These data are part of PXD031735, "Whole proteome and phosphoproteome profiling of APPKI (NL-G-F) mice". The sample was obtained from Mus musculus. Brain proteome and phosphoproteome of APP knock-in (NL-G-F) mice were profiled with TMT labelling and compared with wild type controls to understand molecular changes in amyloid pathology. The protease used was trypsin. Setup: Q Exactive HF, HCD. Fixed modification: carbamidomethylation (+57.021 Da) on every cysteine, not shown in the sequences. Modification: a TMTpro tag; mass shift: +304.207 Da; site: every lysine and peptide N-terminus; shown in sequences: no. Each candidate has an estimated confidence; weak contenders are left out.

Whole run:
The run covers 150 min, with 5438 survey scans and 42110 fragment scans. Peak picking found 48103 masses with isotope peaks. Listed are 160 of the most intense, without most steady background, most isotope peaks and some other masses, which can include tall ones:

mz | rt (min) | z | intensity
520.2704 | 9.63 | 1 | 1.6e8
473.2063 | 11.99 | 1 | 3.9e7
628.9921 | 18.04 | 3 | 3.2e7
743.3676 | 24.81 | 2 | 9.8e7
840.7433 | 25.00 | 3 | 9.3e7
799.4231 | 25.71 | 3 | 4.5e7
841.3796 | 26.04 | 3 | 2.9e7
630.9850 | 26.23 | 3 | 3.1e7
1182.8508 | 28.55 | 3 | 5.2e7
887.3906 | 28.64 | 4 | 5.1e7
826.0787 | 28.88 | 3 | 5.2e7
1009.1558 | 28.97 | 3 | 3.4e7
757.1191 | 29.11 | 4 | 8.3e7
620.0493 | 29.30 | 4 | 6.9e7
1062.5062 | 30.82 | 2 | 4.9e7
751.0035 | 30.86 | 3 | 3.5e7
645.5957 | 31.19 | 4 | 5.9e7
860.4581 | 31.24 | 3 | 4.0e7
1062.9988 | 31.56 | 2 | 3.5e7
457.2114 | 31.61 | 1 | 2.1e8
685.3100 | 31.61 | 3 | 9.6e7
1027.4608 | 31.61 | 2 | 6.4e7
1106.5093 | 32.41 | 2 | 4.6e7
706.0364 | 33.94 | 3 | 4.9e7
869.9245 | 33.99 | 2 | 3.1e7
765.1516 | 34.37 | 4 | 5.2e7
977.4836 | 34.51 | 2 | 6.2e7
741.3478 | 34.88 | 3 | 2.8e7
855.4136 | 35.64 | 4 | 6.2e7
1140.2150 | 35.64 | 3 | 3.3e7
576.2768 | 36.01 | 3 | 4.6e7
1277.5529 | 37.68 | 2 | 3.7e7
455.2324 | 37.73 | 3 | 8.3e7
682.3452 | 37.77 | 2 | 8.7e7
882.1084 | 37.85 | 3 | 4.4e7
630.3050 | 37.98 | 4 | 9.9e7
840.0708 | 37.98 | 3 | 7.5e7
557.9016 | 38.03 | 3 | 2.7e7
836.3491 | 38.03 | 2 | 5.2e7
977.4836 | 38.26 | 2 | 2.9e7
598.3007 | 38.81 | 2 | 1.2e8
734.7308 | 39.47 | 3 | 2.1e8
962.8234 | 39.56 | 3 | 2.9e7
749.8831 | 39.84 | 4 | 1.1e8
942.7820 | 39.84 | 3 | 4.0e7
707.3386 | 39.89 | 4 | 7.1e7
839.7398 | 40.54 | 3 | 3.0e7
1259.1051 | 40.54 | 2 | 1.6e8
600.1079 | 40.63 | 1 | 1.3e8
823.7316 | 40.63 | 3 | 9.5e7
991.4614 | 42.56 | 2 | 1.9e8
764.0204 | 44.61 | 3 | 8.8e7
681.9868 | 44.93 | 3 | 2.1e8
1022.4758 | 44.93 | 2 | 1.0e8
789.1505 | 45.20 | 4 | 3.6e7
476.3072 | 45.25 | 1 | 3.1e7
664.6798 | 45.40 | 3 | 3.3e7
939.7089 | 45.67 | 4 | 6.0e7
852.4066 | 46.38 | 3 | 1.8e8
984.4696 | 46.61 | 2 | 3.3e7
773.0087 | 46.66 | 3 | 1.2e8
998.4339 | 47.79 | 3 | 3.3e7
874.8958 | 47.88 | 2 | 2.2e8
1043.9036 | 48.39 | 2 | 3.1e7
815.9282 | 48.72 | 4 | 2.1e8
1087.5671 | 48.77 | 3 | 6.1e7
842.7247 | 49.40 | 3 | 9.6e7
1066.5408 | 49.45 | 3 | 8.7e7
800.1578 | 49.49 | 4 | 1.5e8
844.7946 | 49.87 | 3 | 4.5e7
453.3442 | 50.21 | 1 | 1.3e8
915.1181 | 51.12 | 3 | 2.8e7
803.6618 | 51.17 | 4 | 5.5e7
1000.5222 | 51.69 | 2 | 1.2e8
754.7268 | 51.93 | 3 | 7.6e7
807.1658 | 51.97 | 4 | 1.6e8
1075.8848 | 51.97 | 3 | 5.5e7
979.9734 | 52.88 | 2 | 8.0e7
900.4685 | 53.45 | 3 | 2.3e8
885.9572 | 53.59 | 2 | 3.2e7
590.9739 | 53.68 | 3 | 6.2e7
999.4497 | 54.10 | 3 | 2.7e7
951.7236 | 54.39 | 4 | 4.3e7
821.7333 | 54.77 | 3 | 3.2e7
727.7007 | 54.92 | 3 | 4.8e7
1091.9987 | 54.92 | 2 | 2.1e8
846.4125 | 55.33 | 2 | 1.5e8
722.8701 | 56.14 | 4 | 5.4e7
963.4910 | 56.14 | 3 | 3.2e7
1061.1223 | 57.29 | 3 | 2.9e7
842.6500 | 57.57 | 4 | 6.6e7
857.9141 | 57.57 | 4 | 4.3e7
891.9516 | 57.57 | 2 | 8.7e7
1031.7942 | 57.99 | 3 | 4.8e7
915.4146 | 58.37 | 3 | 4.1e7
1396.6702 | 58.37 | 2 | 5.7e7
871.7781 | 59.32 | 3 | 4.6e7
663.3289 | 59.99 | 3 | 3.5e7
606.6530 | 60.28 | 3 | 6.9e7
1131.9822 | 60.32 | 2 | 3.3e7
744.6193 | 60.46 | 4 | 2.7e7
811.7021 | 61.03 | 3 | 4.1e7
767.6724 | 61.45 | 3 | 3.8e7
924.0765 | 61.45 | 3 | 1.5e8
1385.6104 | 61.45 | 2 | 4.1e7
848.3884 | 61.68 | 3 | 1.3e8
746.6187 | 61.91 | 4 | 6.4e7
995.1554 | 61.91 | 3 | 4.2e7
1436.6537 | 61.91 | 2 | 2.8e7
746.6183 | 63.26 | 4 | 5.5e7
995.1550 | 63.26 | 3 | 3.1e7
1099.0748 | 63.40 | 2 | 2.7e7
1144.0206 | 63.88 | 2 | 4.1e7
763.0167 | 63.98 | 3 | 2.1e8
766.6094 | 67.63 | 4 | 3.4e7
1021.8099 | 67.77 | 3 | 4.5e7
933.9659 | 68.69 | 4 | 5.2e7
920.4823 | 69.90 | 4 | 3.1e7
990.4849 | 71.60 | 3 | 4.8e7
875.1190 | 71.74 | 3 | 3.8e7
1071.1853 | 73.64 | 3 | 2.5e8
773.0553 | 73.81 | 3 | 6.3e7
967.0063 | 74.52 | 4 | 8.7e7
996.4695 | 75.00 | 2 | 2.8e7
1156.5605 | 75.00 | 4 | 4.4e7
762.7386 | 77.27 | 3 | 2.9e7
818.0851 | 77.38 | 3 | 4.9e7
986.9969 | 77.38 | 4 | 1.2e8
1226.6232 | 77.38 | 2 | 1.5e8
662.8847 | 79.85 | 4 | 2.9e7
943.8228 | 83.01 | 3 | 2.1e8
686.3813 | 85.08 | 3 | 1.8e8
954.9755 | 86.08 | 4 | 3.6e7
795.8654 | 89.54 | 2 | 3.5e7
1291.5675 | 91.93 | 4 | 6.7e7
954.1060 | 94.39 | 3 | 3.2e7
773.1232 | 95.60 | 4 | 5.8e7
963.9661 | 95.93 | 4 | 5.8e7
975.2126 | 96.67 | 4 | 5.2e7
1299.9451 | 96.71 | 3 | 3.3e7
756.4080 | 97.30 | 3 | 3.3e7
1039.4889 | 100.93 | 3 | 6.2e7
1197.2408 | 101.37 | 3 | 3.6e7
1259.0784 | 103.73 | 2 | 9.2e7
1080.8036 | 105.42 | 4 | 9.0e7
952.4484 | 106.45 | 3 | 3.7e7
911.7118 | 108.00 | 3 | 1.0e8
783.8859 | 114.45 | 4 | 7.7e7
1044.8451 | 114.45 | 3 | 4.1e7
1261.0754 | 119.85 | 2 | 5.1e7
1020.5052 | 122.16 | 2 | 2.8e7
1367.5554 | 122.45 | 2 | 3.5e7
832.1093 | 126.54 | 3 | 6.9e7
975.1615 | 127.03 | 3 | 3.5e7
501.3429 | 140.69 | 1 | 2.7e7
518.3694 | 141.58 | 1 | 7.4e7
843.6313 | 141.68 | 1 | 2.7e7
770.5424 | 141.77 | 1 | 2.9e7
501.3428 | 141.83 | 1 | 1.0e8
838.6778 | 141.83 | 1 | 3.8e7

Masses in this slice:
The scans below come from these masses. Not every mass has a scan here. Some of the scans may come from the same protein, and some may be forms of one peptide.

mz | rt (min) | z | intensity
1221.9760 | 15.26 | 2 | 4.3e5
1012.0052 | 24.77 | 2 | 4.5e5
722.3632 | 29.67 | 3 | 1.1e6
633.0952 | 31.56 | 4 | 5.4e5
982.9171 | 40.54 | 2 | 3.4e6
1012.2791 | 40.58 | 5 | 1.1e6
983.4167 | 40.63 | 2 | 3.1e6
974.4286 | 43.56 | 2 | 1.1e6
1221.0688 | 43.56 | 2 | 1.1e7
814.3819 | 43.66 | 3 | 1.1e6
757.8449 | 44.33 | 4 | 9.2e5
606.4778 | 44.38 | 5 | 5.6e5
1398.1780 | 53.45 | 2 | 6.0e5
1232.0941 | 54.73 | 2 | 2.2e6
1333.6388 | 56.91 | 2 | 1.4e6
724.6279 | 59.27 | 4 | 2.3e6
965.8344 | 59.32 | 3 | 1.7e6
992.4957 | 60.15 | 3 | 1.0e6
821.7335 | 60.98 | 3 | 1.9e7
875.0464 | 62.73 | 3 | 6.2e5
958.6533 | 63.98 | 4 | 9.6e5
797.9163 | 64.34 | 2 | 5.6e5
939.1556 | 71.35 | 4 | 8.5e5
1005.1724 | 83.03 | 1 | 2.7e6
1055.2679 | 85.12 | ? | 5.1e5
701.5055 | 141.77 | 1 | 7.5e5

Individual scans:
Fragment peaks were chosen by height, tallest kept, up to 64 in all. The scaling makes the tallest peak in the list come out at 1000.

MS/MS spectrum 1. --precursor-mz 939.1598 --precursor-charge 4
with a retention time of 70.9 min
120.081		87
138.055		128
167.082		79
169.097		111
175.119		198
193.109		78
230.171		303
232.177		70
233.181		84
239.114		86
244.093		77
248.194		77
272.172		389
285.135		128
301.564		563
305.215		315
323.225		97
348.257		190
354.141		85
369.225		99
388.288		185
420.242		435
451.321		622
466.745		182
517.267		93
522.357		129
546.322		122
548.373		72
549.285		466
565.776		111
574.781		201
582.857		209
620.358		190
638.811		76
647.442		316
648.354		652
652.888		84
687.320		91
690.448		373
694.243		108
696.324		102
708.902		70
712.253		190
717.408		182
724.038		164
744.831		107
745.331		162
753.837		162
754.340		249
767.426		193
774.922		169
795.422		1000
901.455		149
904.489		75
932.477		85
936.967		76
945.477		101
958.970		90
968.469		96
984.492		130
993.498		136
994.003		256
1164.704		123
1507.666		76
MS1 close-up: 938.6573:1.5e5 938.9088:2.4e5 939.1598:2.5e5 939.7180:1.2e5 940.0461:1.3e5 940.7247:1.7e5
Possible sequences:
1) DEVFHTDQDDPS(ph)SS(ph)DDEGM(ox)PYTRPVK picked at isotope +2, doubtful, 30%
2) DEVFHTDQDDPS(ph)S(ph)SDDEGM(ox)PYTRPVK picked at isotope +2, doubtful, 30%
3) DEVFHTDQDDPSS(ph)S(ph)DDEGM(ox)PYTRPVK picked at isotope +2, doubtful, 30%
Explained peaks for the leading candidate: b4 (795.422); b3 (648.354); y1 (451.321); b2 (549.285); b1 (420.242); y3 (647.442); cleaved tag (305.215); b10(2+) 13C (754.340); y7(2+) (582.857); b7(2+) (574.781); a4 (767.426); a3 (620.358); b5(2+) (466.745); b10-NH3(2+) (745.331); b10(2+) (753.837); int. FH (285.135); y7 (1164.704); b7-H2O(2+) (565.776); b10-H2O(2+) (744.831); b9(2+) (696.324); b6(2+) (517.267); b9-H2O(2+) (687.320); imm. F (120.081); int. HT (239.114); b5 (932.477); int. HTD (354.141); int. DQ (244.093); b8(2+) (638.811); a5 (904.489)

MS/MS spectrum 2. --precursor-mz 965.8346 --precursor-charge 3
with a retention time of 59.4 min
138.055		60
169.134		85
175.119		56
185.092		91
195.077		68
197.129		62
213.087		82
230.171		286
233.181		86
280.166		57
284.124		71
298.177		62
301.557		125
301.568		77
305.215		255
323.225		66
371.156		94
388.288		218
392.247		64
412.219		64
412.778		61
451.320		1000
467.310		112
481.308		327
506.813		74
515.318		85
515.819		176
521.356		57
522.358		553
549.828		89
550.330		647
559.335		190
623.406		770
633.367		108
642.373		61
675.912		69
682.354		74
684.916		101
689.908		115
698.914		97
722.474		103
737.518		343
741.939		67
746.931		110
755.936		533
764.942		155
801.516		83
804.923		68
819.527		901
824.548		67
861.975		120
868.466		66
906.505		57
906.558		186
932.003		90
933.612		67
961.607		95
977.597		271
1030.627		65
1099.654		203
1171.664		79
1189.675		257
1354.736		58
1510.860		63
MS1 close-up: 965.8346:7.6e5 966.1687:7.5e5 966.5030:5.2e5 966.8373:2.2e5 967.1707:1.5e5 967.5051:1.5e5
Possible sequences:
1) KSHS(ph)SPS(ph)LNPDASPVTAK, fairly confident, 85%
2) KSHS(ph)S(ph)PSLNPDASPVTAK, doubtful, 10%
Explained peaks for the leading candidate: y1 (451.320); y5 (819.527); y3 (623.406); y2 (522.358); b1 (737.518); b3(2+) (481.308); y7 (977.597); y9 (1189.675); cleaved tag (305.215); b5-H3PO4(2+) (559.335); y6 (906.558); b4-H3PO4(2+) (515.819); y4 (722.474); b3 (961.607); int. PDAS (371.156); int. SP (185.092); int. PV-CO (169.134); y5-H2O (801.516); int. PD (213.087); y9-H2O (1171.664); int. PDA (284.124); b9-H3PO4(2+) (804.923); a3 (933.612); b2 (824.548); b4-H3PO4 (1030.627); int. PVT (298.177); int. PV (197.129); b2(2+) (412.778); int. PVT-H2O (280.166)

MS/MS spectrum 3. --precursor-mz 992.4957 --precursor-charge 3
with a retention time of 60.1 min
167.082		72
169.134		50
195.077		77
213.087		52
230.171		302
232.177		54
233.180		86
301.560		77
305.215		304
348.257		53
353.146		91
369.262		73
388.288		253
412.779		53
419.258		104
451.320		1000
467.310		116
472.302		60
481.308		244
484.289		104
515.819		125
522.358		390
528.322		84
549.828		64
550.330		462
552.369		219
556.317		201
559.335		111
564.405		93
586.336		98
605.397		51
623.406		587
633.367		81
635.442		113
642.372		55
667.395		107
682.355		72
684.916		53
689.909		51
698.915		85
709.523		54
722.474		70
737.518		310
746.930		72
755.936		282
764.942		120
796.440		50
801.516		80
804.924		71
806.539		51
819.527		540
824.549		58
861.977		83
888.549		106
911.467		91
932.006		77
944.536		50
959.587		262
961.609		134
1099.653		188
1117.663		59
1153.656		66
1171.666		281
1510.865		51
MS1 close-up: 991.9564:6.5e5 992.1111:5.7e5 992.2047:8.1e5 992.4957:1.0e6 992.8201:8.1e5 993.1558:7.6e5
Compared with scan 2, the neutral mass is about 79.98 Da heavier. The peaks in common include scan 2's b2(2+), b3, b3(2+), y1, y2, y3, y4 and y5.
Possible sequences:
1) KSHS(ph)SPS(ph)LNPDAS(ph)PVTAK, leaning, 80%
2) KSHSS(ph)PS(ph)LNPDAS(ph)PVTAK, doubtful, 10%
Explained peaks for the leading candidate: y1 (451.320); y3 (623.406); y5 (819.527); y2 (522.358); b1 (737.518); cleaved tag (305.215); y9-H3PO4 (1171.666); y7-H3PO4 (959.587); b3(2+) (481.308); b3 (961.609); b4-H3PO4(2+) (515.819); b5-H3PO4(2+) (559.335); y6-H3PO4 (888.549); y9-H3PO4(2+) (586.336); y5-H2O (801.516); b1(2+) (369.262); b9-H3PO4(2+) (804.924); y4 (722.474); b3-H2O(2+) (472.302); b5-H3PO4 (1117.663); b2 (824.549); a1 (709.523); b2(2+) (412.779); int. PD (213.087); y3-H2O (605.397); b2-H2O (806.539)

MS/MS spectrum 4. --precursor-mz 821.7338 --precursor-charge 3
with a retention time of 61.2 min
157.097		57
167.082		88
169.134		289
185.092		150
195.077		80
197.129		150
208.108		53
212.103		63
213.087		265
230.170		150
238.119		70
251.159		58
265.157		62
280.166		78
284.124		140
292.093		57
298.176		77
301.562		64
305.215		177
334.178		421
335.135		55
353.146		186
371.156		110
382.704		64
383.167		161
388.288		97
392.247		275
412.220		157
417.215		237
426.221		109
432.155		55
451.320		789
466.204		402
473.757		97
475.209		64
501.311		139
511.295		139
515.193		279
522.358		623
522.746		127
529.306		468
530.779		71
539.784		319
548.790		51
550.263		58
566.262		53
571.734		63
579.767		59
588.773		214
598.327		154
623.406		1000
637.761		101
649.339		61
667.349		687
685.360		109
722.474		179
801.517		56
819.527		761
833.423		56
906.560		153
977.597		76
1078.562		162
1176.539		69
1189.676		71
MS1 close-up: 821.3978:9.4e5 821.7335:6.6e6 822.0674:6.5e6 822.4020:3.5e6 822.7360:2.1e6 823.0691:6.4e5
Against scan 2, this peptide measures about 432.30 Da lighter. Recurring here: scan 2's y1, y2, y3, y4, y5, y6, y7 and y9. Moved by the same mass, divided by the ion's charge: that scan's b2 to 392.247 (b1 here), b3 to 529.306 (b2 here), b3(2+) to 265.157 (b2(2+) here).
Possible sequences:
1) SHS(ph)S(ph)PSLNPDASPVTAK, leaning, 75%
2) SHSS(ph)PS(ph)LNPDASPVTAK, doubtful, 20%
3) SHS(ph)SPS(ph)LNPDASPVTAK, doubtful, 5%
Explained peaks for the leading candidate: y3 (623.406); y1 (451.320); y5 (819.527); y2 (522.358); b2 (529.306); int. PV-CO (169.134); b6-H2O(2+) (515.193); b1 (392.247); int. PD (213.087); b8-H3PO4(2+) (588.773); y4 (722.474); cleaved tag (305.215); b4-H3PO4(2+) (383.167); int. PSLN (412.220); b3-H3PO4 (598.327); y6 (906.560); int. PS (185.092); int. PV (197.129); int. PDA (284.124); a2 (501.311); b2-H2O (511.295); int. PDAS (371.156); b8(2+) (637.761); int. PS-H2O (167.082); int. PSL-H2O (280.166); int. PSL (298.176); y7 (977.597); y9 (1189.676); b8-H3PO4 (1176.539); b6-H3PO4(2+) (475.209); int. NP (212.103); b7-H2O(2+) (571.734); b2(2+) (265.157); int. PS-CO (157.097); y5-H2O (801.517); b4(2+) (432.155)

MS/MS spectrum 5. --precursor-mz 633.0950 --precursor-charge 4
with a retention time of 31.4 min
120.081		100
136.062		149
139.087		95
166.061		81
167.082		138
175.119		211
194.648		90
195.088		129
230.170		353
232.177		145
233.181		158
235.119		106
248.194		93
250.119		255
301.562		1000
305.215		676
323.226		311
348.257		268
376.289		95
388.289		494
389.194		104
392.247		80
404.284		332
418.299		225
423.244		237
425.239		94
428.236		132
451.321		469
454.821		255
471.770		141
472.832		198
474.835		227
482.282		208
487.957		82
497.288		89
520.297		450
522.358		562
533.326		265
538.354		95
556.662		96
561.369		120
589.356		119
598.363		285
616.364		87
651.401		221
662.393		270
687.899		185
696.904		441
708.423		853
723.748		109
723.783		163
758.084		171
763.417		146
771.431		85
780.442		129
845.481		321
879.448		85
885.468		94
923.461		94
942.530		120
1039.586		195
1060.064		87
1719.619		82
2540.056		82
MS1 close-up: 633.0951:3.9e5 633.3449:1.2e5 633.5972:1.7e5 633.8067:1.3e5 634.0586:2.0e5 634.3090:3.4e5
Possible sequences:
1) VETEKQS(ph)PPHGEAK, confident, 99%
Explained peaks: y4 (708.423); cleaved tag (305.215); y2 (522.358); y1 (451.321); y7(2+) (520.297); b7-H3PO4(2+) (696.904); b1 (404.284); y5 (845.481); b5(2+) (598.363); b6(2+) (662.393); b2 (533.326); y5(2+) (423.244); y3 (651.401); y7 (1039.586); b4 (763.417); y6(2+) (471.770); int. HG (195.088); int. KQ (561.369); y6 (942.530); b5-H2O(2+) (589.356); int. PH (235.119); int. PPHG (389.194); a1 (376.289); b3-H2O (616.364)

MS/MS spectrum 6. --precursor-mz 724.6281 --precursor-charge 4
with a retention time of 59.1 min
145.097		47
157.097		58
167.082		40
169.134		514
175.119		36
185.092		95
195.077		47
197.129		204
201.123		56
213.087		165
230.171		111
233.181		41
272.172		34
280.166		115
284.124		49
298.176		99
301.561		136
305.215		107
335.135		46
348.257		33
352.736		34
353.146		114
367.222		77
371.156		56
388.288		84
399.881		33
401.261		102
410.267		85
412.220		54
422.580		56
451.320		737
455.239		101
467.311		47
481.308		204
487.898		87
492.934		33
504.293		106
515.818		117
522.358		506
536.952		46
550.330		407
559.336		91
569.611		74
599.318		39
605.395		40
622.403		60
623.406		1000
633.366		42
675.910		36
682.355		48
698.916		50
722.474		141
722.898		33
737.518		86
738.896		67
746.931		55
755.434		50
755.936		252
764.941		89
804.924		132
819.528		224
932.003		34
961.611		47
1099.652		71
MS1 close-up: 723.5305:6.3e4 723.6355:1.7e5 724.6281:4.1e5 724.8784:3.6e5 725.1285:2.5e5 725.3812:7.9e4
Possible sequences:
1) KSHS(ph)S(ph)PSLNPDASPVTAK, doubtful, 35%
2) KSHS(ph)SPSLNPDAS(ph)PVTAK, doubtful, 25%
3) KSHS(ph)SPS(ph)LNPDASPVTAK, doubtful, 15%
4) KSHSS(ph)PSLNPDAS(ph)PVTAK, doubtful, 15%
Explained peaks for the leading candidate: y3 (623.406); y1 (451.320); int. PV-CO (169.134); y2 (522.358); y5 (819.528); int. PV (197.129); b3(2+) (481.308); int. PD (213.087); y4 (722.474); b9-H3PO4(2+) (804.924); b4-H3PO4(2+) (515.818); int. PSL-H2O (280.166); cleaved tag (305.215); y5-H2O(2+) (401.261); int. PSL (298.176); int. PS (185.092); b1 (737.518); y5(2+) (410.267); b9(3+) (569.611); int. PS-CO (157.097); int. PDAS (371.156); int. SL (201.123); int. PSLN (412.220); int. PDA (284.124); b3 (961.611); int. PS-H2O (167.082); y3-H2O (605.395); b5-H3PO4(2+) (599.318); y4-H2O(2+) (352.736)

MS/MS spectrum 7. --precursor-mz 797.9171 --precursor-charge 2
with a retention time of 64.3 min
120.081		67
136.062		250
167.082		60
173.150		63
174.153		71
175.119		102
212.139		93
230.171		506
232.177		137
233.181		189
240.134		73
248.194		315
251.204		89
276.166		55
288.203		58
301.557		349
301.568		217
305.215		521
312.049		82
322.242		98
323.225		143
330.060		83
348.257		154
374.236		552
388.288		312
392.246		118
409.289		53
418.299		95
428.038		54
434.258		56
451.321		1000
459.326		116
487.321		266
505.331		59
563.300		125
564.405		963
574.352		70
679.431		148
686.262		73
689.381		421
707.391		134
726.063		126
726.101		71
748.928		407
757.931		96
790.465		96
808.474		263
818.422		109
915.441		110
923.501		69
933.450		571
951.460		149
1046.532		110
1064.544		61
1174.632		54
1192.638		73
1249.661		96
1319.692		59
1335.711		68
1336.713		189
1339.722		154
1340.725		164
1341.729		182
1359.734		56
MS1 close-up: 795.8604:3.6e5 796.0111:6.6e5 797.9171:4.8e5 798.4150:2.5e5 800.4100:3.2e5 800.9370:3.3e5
Possible sequences:
1) SLS(ph)DEDLK, fairly confident, 95%
Explained peaks: y1 (451.321); y2 (564.405); b6-H3PO4 (933.450); cleaved tag (305.215); b4-H3PO4 (689.381); parent-H3PO4(2+) (748.928); b2-H2O (487.321); y4 (808.474); y3 (679.431); b1 (392.246); b7-H3PO4 (1046.532); b5-H3PO4 (818.422); y4-H2O (790.465); b3-H3PO4 (574.352); y5 (923.501); b2 (505.331)

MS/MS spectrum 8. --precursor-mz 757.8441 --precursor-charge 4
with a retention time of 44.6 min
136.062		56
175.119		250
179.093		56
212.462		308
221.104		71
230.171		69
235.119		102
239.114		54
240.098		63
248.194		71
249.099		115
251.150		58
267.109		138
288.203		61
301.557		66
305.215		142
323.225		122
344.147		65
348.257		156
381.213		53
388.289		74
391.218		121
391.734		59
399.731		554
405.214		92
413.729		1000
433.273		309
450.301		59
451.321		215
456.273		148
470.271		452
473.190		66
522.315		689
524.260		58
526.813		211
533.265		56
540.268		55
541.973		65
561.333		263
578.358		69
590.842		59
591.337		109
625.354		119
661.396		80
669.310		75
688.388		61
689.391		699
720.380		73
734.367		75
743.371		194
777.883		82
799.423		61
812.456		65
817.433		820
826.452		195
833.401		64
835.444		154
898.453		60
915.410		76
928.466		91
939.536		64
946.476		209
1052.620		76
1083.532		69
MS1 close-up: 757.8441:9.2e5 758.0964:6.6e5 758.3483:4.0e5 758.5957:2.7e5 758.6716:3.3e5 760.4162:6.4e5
Possible sequences:
1) QQQHLLQS(ph)PVS(ph)HHEPES(ph)PHLR, confident, 98%
Explained peaks: b4(2+) (413.729); y7-H3PO4 (817.433); b3 (689.391); y4 (522.315); b5(2+) (470.271); b1 (433.273); b2 (561.333); y1 (175.119); b6(2+) (526.813); y8-H3PO4 (946.476); b4 (826.452); cleaved tag (305.215); int. HE (267.109); b8-H3PO4(2+) (625.354); int. HE-H2O (249.099); y5-H3PO4 (591.337); int. PH (235.119); b4-NH3(2+) (405.214); a3 (661.396); y7 (915.410); b6 (1052.620); y6-H3PO4 (720.380); y9-H3PO4 (1083.532); b5 (939.536); y2 (288.203); b7(2+) (590.842); int. HL (251.150); int. HE-CO (239.114)

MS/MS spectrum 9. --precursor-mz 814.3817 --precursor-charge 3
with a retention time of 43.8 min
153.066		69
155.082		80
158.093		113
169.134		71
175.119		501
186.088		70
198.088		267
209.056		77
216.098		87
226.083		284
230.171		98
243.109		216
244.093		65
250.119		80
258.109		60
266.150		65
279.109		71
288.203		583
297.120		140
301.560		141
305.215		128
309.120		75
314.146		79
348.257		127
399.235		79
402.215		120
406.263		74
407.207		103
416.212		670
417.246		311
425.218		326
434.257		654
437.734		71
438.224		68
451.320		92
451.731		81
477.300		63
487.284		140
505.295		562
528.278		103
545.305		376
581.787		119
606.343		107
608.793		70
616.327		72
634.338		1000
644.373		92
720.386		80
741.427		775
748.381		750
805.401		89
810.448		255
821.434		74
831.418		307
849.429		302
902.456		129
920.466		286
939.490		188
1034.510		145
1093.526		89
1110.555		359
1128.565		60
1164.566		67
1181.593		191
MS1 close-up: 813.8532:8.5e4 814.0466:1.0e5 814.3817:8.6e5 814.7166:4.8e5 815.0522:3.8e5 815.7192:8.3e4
Possible sequences:
1) EAENTANQAGNES(ph)PVQELR, confident, 99%
Explained peaks: b3 (634.338); y6 (741.427); b4 (748.381); b1 (434.257); y2 (288.203); b2 (505.295); y1 (175.119); y4 (545.305); y10-H3PO4 (1110.555); y3 (417.246); b5-H2O (831.418); b5 (849.429); b6 (920.466); int. EN-H2O (226.083); int. NT-H2O (198.088); y7-H3PO4 (810.448); int. NQ (243.109); y11-H3PO4 (1181.593); y8-H3PO4 (939.490); b7 (1034.510); b2-H2O (487.284); b6-H2O (902.456); cleaved tag (305.215); y1-NH3 (158.093); a3 (606.343); y4-NH3 (528.278); y5 (644.373); int. NT (216.098); a4 (720.386); int. ANQ (314.146); y3-H2O (399.235); a5 (821.434); a1 (406.263); b3-H2O (616.327); int. AN (186.088); int. EN (244.093); a2 (477.300); int. QE (258.109)

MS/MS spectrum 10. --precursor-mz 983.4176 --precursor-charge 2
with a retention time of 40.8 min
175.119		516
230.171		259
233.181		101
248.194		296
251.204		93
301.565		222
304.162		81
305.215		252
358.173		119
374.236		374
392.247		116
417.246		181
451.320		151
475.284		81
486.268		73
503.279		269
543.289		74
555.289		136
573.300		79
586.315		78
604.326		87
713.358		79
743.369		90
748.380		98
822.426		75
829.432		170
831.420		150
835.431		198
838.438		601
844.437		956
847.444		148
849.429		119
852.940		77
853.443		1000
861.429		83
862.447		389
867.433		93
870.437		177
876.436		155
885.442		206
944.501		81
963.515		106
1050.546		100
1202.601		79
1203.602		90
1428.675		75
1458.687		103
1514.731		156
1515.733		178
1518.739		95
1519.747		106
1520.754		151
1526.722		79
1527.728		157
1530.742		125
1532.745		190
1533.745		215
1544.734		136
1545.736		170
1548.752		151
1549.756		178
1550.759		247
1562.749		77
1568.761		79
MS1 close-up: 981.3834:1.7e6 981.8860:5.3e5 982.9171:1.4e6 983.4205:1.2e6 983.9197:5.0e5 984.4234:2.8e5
Possible sequences:
1) SETGSTIS(ph)M(ox)SS(ph)LER picked at isotope +1, doubtful, 25%
2) S(ph)ETGSTISM(ox)SS(ph)LER picked at isotope +1, doubtful, 25%
3) SET(ph)GSTISM(ox)SS(ph)LER picked at isotope +1, doubtful, 20%
4) SETGS(ph)TISM(ox)SS(ph)LER picked at isotope +1, doubtful, 5%
Explained peaks for the leading candidate: y1 (175.119); b2-H2O (503.279); cleaved tag (305.215); y3 (417.246); b6-H2O (849.429); b1 (392.247); b5-H2O (748.380); b6 (867.433); b3-H2O (604.326); y2 (304.162); y5-H3PO4 (573.300); y4-H3PO4 (486.268)

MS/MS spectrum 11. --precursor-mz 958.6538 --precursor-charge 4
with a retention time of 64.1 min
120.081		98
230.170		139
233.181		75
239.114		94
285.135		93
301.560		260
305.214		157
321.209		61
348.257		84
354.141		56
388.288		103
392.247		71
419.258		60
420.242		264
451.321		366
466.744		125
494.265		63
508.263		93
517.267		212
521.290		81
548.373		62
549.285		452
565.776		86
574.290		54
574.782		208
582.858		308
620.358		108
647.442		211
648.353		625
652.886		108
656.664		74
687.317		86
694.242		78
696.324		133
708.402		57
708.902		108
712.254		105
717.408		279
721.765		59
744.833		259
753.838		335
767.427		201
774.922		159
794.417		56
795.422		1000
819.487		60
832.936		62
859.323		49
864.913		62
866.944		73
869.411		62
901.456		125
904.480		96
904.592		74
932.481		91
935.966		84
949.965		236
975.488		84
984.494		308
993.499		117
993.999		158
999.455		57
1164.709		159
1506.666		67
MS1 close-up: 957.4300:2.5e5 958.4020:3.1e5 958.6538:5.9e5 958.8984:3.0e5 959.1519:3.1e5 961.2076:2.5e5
Possible sequences:
1) DEVFHTDQDDPS(ph)S(ph)S(ph)DDEGM(ox)PYTRPVK, fairly confident, 85%
Explained peaks: b4 (795.422); b3 (648.353); b2 (549.285); y1 (451.321); b10(2+) (753.838); y7(2+) (582.858); b1 (420.242); b10-H2O(2+) (744.833); b6(2+) (517.267); y3 (647.442); b7(2+) (574.782); a4 (767.427); y7 (1164.709); cleaved tag (305.214); b9(2+) (696.324); b5(2+) (466.744); a3 (620.358); imm. F (120.081); a5 (904.480); int. HT (239.114); b6-H2O(2+) (508.263); int. FH (285.135); b5 (932.481); b7-H2O(2+) (565.776); b9-H2O(2+) (687.317); a2 (521.290); y5 (904.592); a1 (392.247); b10 (1506.666); int. HTD (354.141)

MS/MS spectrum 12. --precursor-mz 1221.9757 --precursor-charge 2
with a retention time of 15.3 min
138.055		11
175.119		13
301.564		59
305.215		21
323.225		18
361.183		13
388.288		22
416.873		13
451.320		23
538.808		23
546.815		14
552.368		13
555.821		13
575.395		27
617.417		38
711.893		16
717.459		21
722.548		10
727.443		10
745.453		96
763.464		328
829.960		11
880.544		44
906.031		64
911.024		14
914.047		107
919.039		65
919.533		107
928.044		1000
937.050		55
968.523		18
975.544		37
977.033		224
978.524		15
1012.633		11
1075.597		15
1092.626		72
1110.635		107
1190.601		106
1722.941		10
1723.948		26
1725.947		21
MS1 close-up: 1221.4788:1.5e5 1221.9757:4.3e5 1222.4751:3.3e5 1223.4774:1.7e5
Possible sequences: unassigned

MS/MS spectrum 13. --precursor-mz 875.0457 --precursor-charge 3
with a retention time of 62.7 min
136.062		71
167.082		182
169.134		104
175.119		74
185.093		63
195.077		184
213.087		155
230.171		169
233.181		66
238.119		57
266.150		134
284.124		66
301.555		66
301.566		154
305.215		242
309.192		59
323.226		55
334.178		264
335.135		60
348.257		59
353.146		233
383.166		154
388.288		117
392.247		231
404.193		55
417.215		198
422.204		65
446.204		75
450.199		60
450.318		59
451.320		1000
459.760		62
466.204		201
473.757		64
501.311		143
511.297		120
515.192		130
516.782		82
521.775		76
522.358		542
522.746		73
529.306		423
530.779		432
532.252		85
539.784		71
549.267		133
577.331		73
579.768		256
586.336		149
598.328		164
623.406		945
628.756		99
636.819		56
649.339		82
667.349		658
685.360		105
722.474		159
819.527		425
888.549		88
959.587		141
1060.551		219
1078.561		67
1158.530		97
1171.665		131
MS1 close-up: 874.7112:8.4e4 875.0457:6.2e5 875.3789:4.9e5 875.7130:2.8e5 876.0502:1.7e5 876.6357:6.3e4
Compared with scan 2, the neutral mass is about 272.37 Da lighter. The peaks in common include scan 2's y1, y2, y3, y4 and y5.
Possible sequences:
1) SHS(ph)S(ph)PS(ph)LNPDAS(ph)PVTAK, fairly confident, 95%
Explained peaks: y1 (451.320); y3 (623.406); y2 (522.358); y5 (819.527); b2 (529.306); cleaved tag (305.215); b1 (392.247); b3-H3PO4 (598.328); y4 (722.474); int. PD (213.087); b4-H3PO4(2+) (383.166); y9-H3PO4(2+) (586.336); a2 (501.311); y7-H3PO4 (959.587); y9-H3PO4 (1171.665); b6-H3PO4(2+) (515.192); b2-H2O (511.297); b8-H3PO4(2+) (628.756); y6-H3PO4 (888.549); int. PDA (284.124); int. PD-CO (185.093)

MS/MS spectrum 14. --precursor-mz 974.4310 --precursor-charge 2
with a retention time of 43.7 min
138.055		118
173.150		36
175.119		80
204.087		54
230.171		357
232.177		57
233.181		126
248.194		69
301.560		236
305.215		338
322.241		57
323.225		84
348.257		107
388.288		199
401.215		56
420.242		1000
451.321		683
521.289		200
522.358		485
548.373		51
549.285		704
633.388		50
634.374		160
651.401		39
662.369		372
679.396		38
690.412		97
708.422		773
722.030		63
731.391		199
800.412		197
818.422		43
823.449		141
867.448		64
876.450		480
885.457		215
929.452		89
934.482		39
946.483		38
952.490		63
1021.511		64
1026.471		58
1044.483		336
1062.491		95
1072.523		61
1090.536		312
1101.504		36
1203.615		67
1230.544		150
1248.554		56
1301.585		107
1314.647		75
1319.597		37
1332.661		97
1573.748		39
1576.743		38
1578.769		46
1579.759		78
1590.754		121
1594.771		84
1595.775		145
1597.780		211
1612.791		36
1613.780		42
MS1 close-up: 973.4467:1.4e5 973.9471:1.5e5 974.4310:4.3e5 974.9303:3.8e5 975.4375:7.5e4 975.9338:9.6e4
Possible sequences:
1) DELS(ph)S(ph)EDGEAK, confident, 99%
Explained peaks: b1 (420.242); y4 (708.422); b2 (549.285); y1 (451.321); y2 (522.358); b3 (662.369); cleaved tag (305.215); a2 (521.289); b4-H3PO4 (731.391); a3 (634.374); y5 (823.449); y9-H3PO4 (1301.585); y4-H2O (690.412); y7-H3PO4 (1021.511); y6 (952.490); y3-H2O (633.388); y6-H2O (934.482); y3 (651.401)

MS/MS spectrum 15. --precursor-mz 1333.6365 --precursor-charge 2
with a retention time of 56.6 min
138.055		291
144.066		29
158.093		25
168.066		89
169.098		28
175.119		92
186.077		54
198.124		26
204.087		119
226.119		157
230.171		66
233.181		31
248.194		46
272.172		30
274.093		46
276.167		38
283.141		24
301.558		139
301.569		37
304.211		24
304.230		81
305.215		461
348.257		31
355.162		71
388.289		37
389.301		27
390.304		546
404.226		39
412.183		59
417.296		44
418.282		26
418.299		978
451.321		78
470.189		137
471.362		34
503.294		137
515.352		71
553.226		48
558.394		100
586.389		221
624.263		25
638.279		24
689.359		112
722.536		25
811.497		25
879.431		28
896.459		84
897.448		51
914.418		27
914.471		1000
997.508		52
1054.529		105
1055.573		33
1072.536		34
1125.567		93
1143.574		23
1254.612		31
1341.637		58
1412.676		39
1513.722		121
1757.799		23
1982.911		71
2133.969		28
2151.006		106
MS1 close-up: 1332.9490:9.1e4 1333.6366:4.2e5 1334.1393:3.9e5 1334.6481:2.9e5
Possible sequences:
1) LPAPQEDTASEAGT(ph)PQGEVQTR, fairly confident, 90%
2) LPAPQEDTAS(ph)EAGTPQGEVQTR, doubtful, 10%
Explained peaks for the leading candidate: y8 (914.471); b1 (418.299); a1 (390.304); cleaved tag (305.215); b3 (586.389); int. PQ (226.119); y4 (503.294); int. PQED (470.189); y15-H3PO4 (1513.722); y6 (689.359); y21-H3PO4 (2151.006); y10-H3PO4 (1054.529); a3 (558.394); y11-H3PO4 (1125.567); y1 (175.119); y8-H2O (896.459); y19-H3PO4 (1982.911); b2 (515.352); int. PQE (355.162); int. PQGE (412.183); y13-H3PO4 (1341.637); y9-H3PO4 (997.508); y8-NH3 (897.448); y14-H3PO4 (1412.676); y3 (404.226); y2 (276.167); b7 (1055.573); y12-H3PO4 (1254.612); int. PA (169.098); int. PQ-CO (198.124); b5 (811.497); y1-NH3 (158.093); int. PAPQED (638.279); int. PQG (283.141); y17-H3PO4 (1757.799)

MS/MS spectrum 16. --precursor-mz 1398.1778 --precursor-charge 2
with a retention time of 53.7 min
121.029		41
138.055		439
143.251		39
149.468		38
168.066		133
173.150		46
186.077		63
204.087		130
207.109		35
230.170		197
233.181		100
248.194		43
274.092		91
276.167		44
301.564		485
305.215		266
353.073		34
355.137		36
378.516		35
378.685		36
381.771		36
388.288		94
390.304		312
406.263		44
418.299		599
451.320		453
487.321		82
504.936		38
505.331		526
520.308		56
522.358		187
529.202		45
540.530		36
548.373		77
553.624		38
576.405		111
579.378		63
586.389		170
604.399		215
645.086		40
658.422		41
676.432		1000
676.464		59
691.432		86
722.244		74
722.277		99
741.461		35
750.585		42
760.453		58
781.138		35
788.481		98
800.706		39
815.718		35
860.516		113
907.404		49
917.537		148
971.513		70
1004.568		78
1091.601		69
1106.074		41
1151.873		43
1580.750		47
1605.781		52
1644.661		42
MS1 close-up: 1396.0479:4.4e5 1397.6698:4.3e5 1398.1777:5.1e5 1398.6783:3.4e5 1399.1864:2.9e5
Possible sequences:
1) LSVSSNDTQES(ph)GNSSGPSPGAK picked at isotope +1, tentative, 55%
2) LSVSS(ph)NDTQESGNSSGPSPGAK picked at isotope +1, doubtful, 25%
3) LSVSSNDT(ph)QESGNSSGPSPGAK picked at isotope +1, doubtful, 15%
Explained peaks for the leading candidate: y4 (676.432); b1 (418.299); b2 (505.331); y1 (451.320); a1 (390.304); cleaved tag (305.215); b3 (604.399); y2 (522.358); b3-H2O (586.389); y7 (917.537); y6 (860.516); a3 (576.405); b4 (691.432); b2-H2O (487.321); y8 (1004.568); y9 (1091.601); y3 (579.378); b5-H2O (760.453); b13-H3PO4 (1605.781); y4-H2O (658.422)

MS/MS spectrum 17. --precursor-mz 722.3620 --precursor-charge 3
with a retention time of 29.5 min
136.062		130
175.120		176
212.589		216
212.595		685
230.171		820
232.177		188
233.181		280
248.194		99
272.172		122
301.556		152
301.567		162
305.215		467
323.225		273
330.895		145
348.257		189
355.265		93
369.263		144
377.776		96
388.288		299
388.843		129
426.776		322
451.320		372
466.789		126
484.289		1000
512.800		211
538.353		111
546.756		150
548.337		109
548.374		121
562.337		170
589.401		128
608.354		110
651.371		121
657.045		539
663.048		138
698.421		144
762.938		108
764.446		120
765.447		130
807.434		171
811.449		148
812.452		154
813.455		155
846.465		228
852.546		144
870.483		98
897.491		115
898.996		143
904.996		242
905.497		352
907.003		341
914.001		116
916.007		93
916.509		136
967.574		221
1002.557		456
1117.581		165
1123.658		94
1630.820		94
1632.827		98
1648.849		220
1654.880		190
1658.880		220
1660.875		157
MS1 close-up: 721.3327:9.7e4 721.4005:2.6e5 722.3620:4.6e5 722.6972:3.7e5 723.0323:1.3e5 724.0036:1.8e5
Possible sequences: no reliable match

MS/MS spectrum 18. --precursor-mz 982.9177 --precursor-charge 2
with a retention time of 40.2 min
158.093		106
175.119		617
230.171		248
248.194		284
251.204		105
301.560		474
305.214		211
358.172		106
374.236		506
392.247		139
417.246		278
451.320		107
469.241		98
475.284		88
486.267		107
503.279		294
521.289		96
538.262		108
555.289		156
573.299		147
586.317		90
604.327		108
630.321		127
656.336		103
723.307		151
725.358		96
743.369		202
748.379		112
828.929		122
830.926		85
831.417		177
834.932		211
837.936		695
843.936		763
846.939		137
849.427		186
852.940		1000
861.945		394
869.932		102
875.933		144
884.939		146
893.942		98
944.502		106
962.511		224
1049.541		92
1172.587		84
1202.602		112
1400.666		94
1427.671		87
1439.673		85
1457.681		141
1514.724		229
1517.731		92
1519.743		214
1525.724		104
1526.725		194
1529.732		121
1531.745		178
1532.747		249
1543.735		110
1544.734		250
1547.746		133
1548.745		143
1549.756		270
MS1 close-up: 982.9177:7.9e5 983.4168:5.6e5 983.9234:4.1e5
Possible sequences:
1) SET(ph)GSTISM(ox)SS(ph)LER, tentative, 45%
2) SETGS(ph)TISM(ox)SS(ph)LER, doubtful, 25%
3) SETGST(ph)ISM(ox)SS(ph)LER, doubtful, 10%
4) SETGSTIS(ph)M(ox)SS(ph)LER, doubtful, 10%
Explained peaks for the leading candidate: y1 (175.119); b2-H2O (503.279); y3 (417.246); b7-H3PO4 (962.511); cleaved tag (305.214); b6-H3PO4 (849.427); y5-H3PO4 (573.299); b1 (392.247); b5-H3PO4 (748.379); b3-H3PO4 (604.327); y4-H3PO4 (486.267); y1-NH3 (158.093); b2 (521.289); b8-H3PO4 (1049.541)

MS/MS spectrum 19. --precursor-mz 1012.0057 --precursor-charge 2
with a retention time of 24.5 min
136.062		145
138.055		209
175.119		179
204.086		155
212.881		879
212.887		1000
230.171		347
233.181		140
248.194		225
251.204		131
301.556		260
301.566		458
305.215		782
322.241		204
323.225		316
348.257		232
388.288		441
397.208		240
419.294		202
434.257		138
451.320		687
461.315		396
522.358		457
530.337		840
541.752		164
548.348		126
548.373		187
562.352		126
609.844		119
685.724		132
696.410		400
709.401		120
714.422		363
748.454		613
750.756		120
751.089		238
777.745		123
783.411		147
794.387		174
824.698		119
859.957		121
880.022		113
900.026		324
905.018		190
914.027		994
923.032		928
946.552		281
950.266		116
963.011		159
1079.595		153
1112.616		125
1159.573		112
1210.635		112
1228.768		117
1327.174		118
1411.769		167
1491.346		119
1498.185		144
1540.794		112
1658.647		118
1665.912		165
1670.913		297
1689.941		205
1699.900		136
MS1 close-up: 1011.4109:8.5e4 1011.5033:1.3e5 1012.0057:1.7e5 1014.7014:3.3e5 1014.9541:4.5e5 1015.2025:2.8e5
Possible sequences:
1) RSPS(ph)PS(ph)PTPEAK picked at isotope +1, leaning, 70%
2) RS(ph)PSPS(ph)PTPEAK picked at isotope +1, doubtful, 15%
Explained peaks for the leading candidate: b2-H2O (530.337); cleaved tag (305.215); y1 (451.320); y4 (748.454); y2 (522.358); b1 (461.315); b4-H3PO4 (714.422); y6 (946.552); b4-H2O (794.387); b2 (548.348)

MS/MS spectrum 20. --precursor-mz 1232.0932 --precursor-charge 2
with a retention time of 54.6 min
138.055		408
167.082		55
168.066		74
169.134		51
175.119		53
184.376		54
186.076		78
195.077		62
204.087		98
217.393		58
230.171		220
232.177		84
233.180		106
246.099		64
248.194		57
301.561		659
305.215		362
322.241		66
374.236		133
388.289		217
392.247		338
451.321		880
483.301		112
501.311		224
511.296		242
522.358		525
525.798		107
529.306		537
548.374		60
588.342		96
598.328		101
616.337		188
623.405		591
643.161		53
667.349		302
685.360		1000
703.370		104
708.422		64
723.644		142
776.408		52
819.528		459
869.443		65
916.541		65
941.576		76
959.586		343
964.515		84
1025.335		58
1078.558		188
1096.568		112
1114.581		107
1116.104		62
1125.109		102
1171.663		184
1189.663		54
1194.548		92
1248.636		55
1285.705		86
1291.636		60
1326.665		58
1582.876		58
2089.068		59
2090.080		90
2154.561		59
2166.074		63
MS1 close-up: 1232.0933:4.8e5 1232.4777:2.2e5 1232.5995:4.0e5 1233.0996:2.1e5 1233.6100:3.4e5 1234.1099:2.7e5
Against scan 13, the neutral mass is about 159.94 Da lighter. Shared peaks include that scan's b1, b2, y1, y2, y3 and y5.
Possible sequences:
1) SHSS(ph)PSLNPDAS(ph)PVTAK, leaning, 70%
2) SHSSPS(ph)LNPDAS(ph)PVTAK, doubtful, 25%
Explained peaks for the leading candidate: b4-H3PO4 (685.360); y1 (451.321); y3 (623.405); b2 (529.306); y2 (522.358); y5 (819.528); cleaved tag (305.215); y7-H3PO4 (959.586); b1 (392.247); b2-H2O (511.296); a2 (501.311); b3 (616.337); y9-H3PO4 (1171.663); b8-H3PO4 (1096.568); b3-H2O (598.328); a3 (588.342); b8 (1194.548); y10-H3PO4 (1285.705); b6-H3PO4 (869.443); y13-H3PO4 (1582.876)

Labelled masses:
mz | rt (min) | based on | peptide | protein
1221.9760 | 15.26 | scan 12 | not assigned | -
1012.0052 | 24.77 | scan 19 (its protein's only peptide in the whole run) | RSPS(ph)PS(ph)PTPEAK picked at isotope +1 (site uncertain) | Smarcc2 (rests on one peptide)
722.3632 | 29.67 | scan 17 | not assigned | -
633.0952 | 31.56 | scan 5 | VETEKQS(ph)PPHGEAK | Arfgef1
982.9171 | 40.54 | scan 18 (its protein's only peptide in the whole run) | SET(ph)GSTISM(ox)SS(ph)LER (site uncertain) | Adgrb3 (rests on one peptide)
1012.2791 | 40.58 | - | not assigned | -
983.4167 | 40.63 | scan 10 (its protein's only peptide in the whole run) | SETGSTIS(ph)M(ox)SS(ph)LER picked at isotope +1 (only a guess) | Adgrb3, if the peptide is right (rests on one peptide)
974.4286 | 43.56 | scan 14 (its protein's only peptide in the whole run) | DELS(ph)S(ph)EDGEAK | Nemf (rests on one peptide)
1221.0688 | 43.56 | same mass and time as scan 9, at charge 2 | EAENTANQAGNES(ph)PVQELR | Wdr44
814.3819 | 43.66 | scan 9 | EAENTANQAGNES(ph)PVQELR | Wdr44
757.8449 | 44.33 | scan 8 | QQQHLLQS(ph)PVS(ph)HHEPES(ph)PHLR | Arfgef1
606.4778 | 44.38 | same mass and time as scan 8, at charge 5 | QQQHLLQS(ph)PVS(ph)HHEPES(ph)PHLR | Arfgef1
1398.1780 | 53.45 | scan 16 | LSVSSNDTQES(ph)GNSSGPSPGAK picked at isotope +1 (site uncertain) | Arfgef1
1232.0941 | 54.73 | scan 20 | SHSS(ph)PSLNPDAS(ph)PVTAK (site uncertain) | Psd3
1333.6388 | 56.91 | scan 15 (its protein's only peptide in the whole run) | LPAPQEDTASEAGT(ph)PQGEVQTR (site uncertain) | Raly (rests on one peptide)
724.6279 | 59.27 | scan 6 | KSHS(ph)S(ph)PSLNPDASPVTAK (site uncertain) | Psd3
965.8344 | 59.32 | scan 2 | KSHS(ph)SPS(ph)LNPDASPVTAK (site uncertain) | Psd3
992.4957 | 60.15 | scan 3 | KSHS(ph)SPS(ph)LNPDAS(ph)PVTAK (site uncertain) | Psd3
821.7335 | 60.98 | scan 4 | SHS(ph)S(ph)PSLNPDASPVTAK (site uncertain) | Psd3
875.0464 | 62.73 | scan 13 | SHS(ph)S(ph)PS(ph)LNPDAS(ph)PVTAK | Psd3
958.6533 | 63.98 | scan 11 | DEVFHTDQDDPS(ph)S(ph)S(ph)DDEGM(ox)PYTRPVK | Wdr44
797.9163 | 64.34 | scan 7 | SLS(ph)DEDLK | Psd3
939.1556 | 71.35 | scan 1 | DEVFHTDQDDPS(ph)SS(ph)DDEGM(ox)PYTRPVK picked at isotope +2 (site uncertain) | Wdr44
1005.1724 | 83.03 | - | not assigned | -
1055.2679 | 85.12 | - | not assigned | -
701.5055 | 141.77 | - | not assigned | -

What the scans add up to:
- Scans 1, 9 and 11: 2 peptides of WD repeat-containing protein 44 (Wdr44, Q6NVE8). These scans cover residues 38-56 and 461-486 of its 915 residues.
- Scans 2, 3, 4, 6, 7, 13 and 20: 3 peptides of PH and SEC7 domain-containing protein 3 (Psd3, Q2PFD7). These scans cover residues 825-832 and 997-1014 of its 1037 residues.
- Scans 5, 8 and 16: 3 peptides of Brefeldin A-inhibited guanine nucleotide-exchange protein 1 (Arfgef1, G3X9K3). These scans cover residues 46-59, 227-247 and 390-411 of its 1846 residues.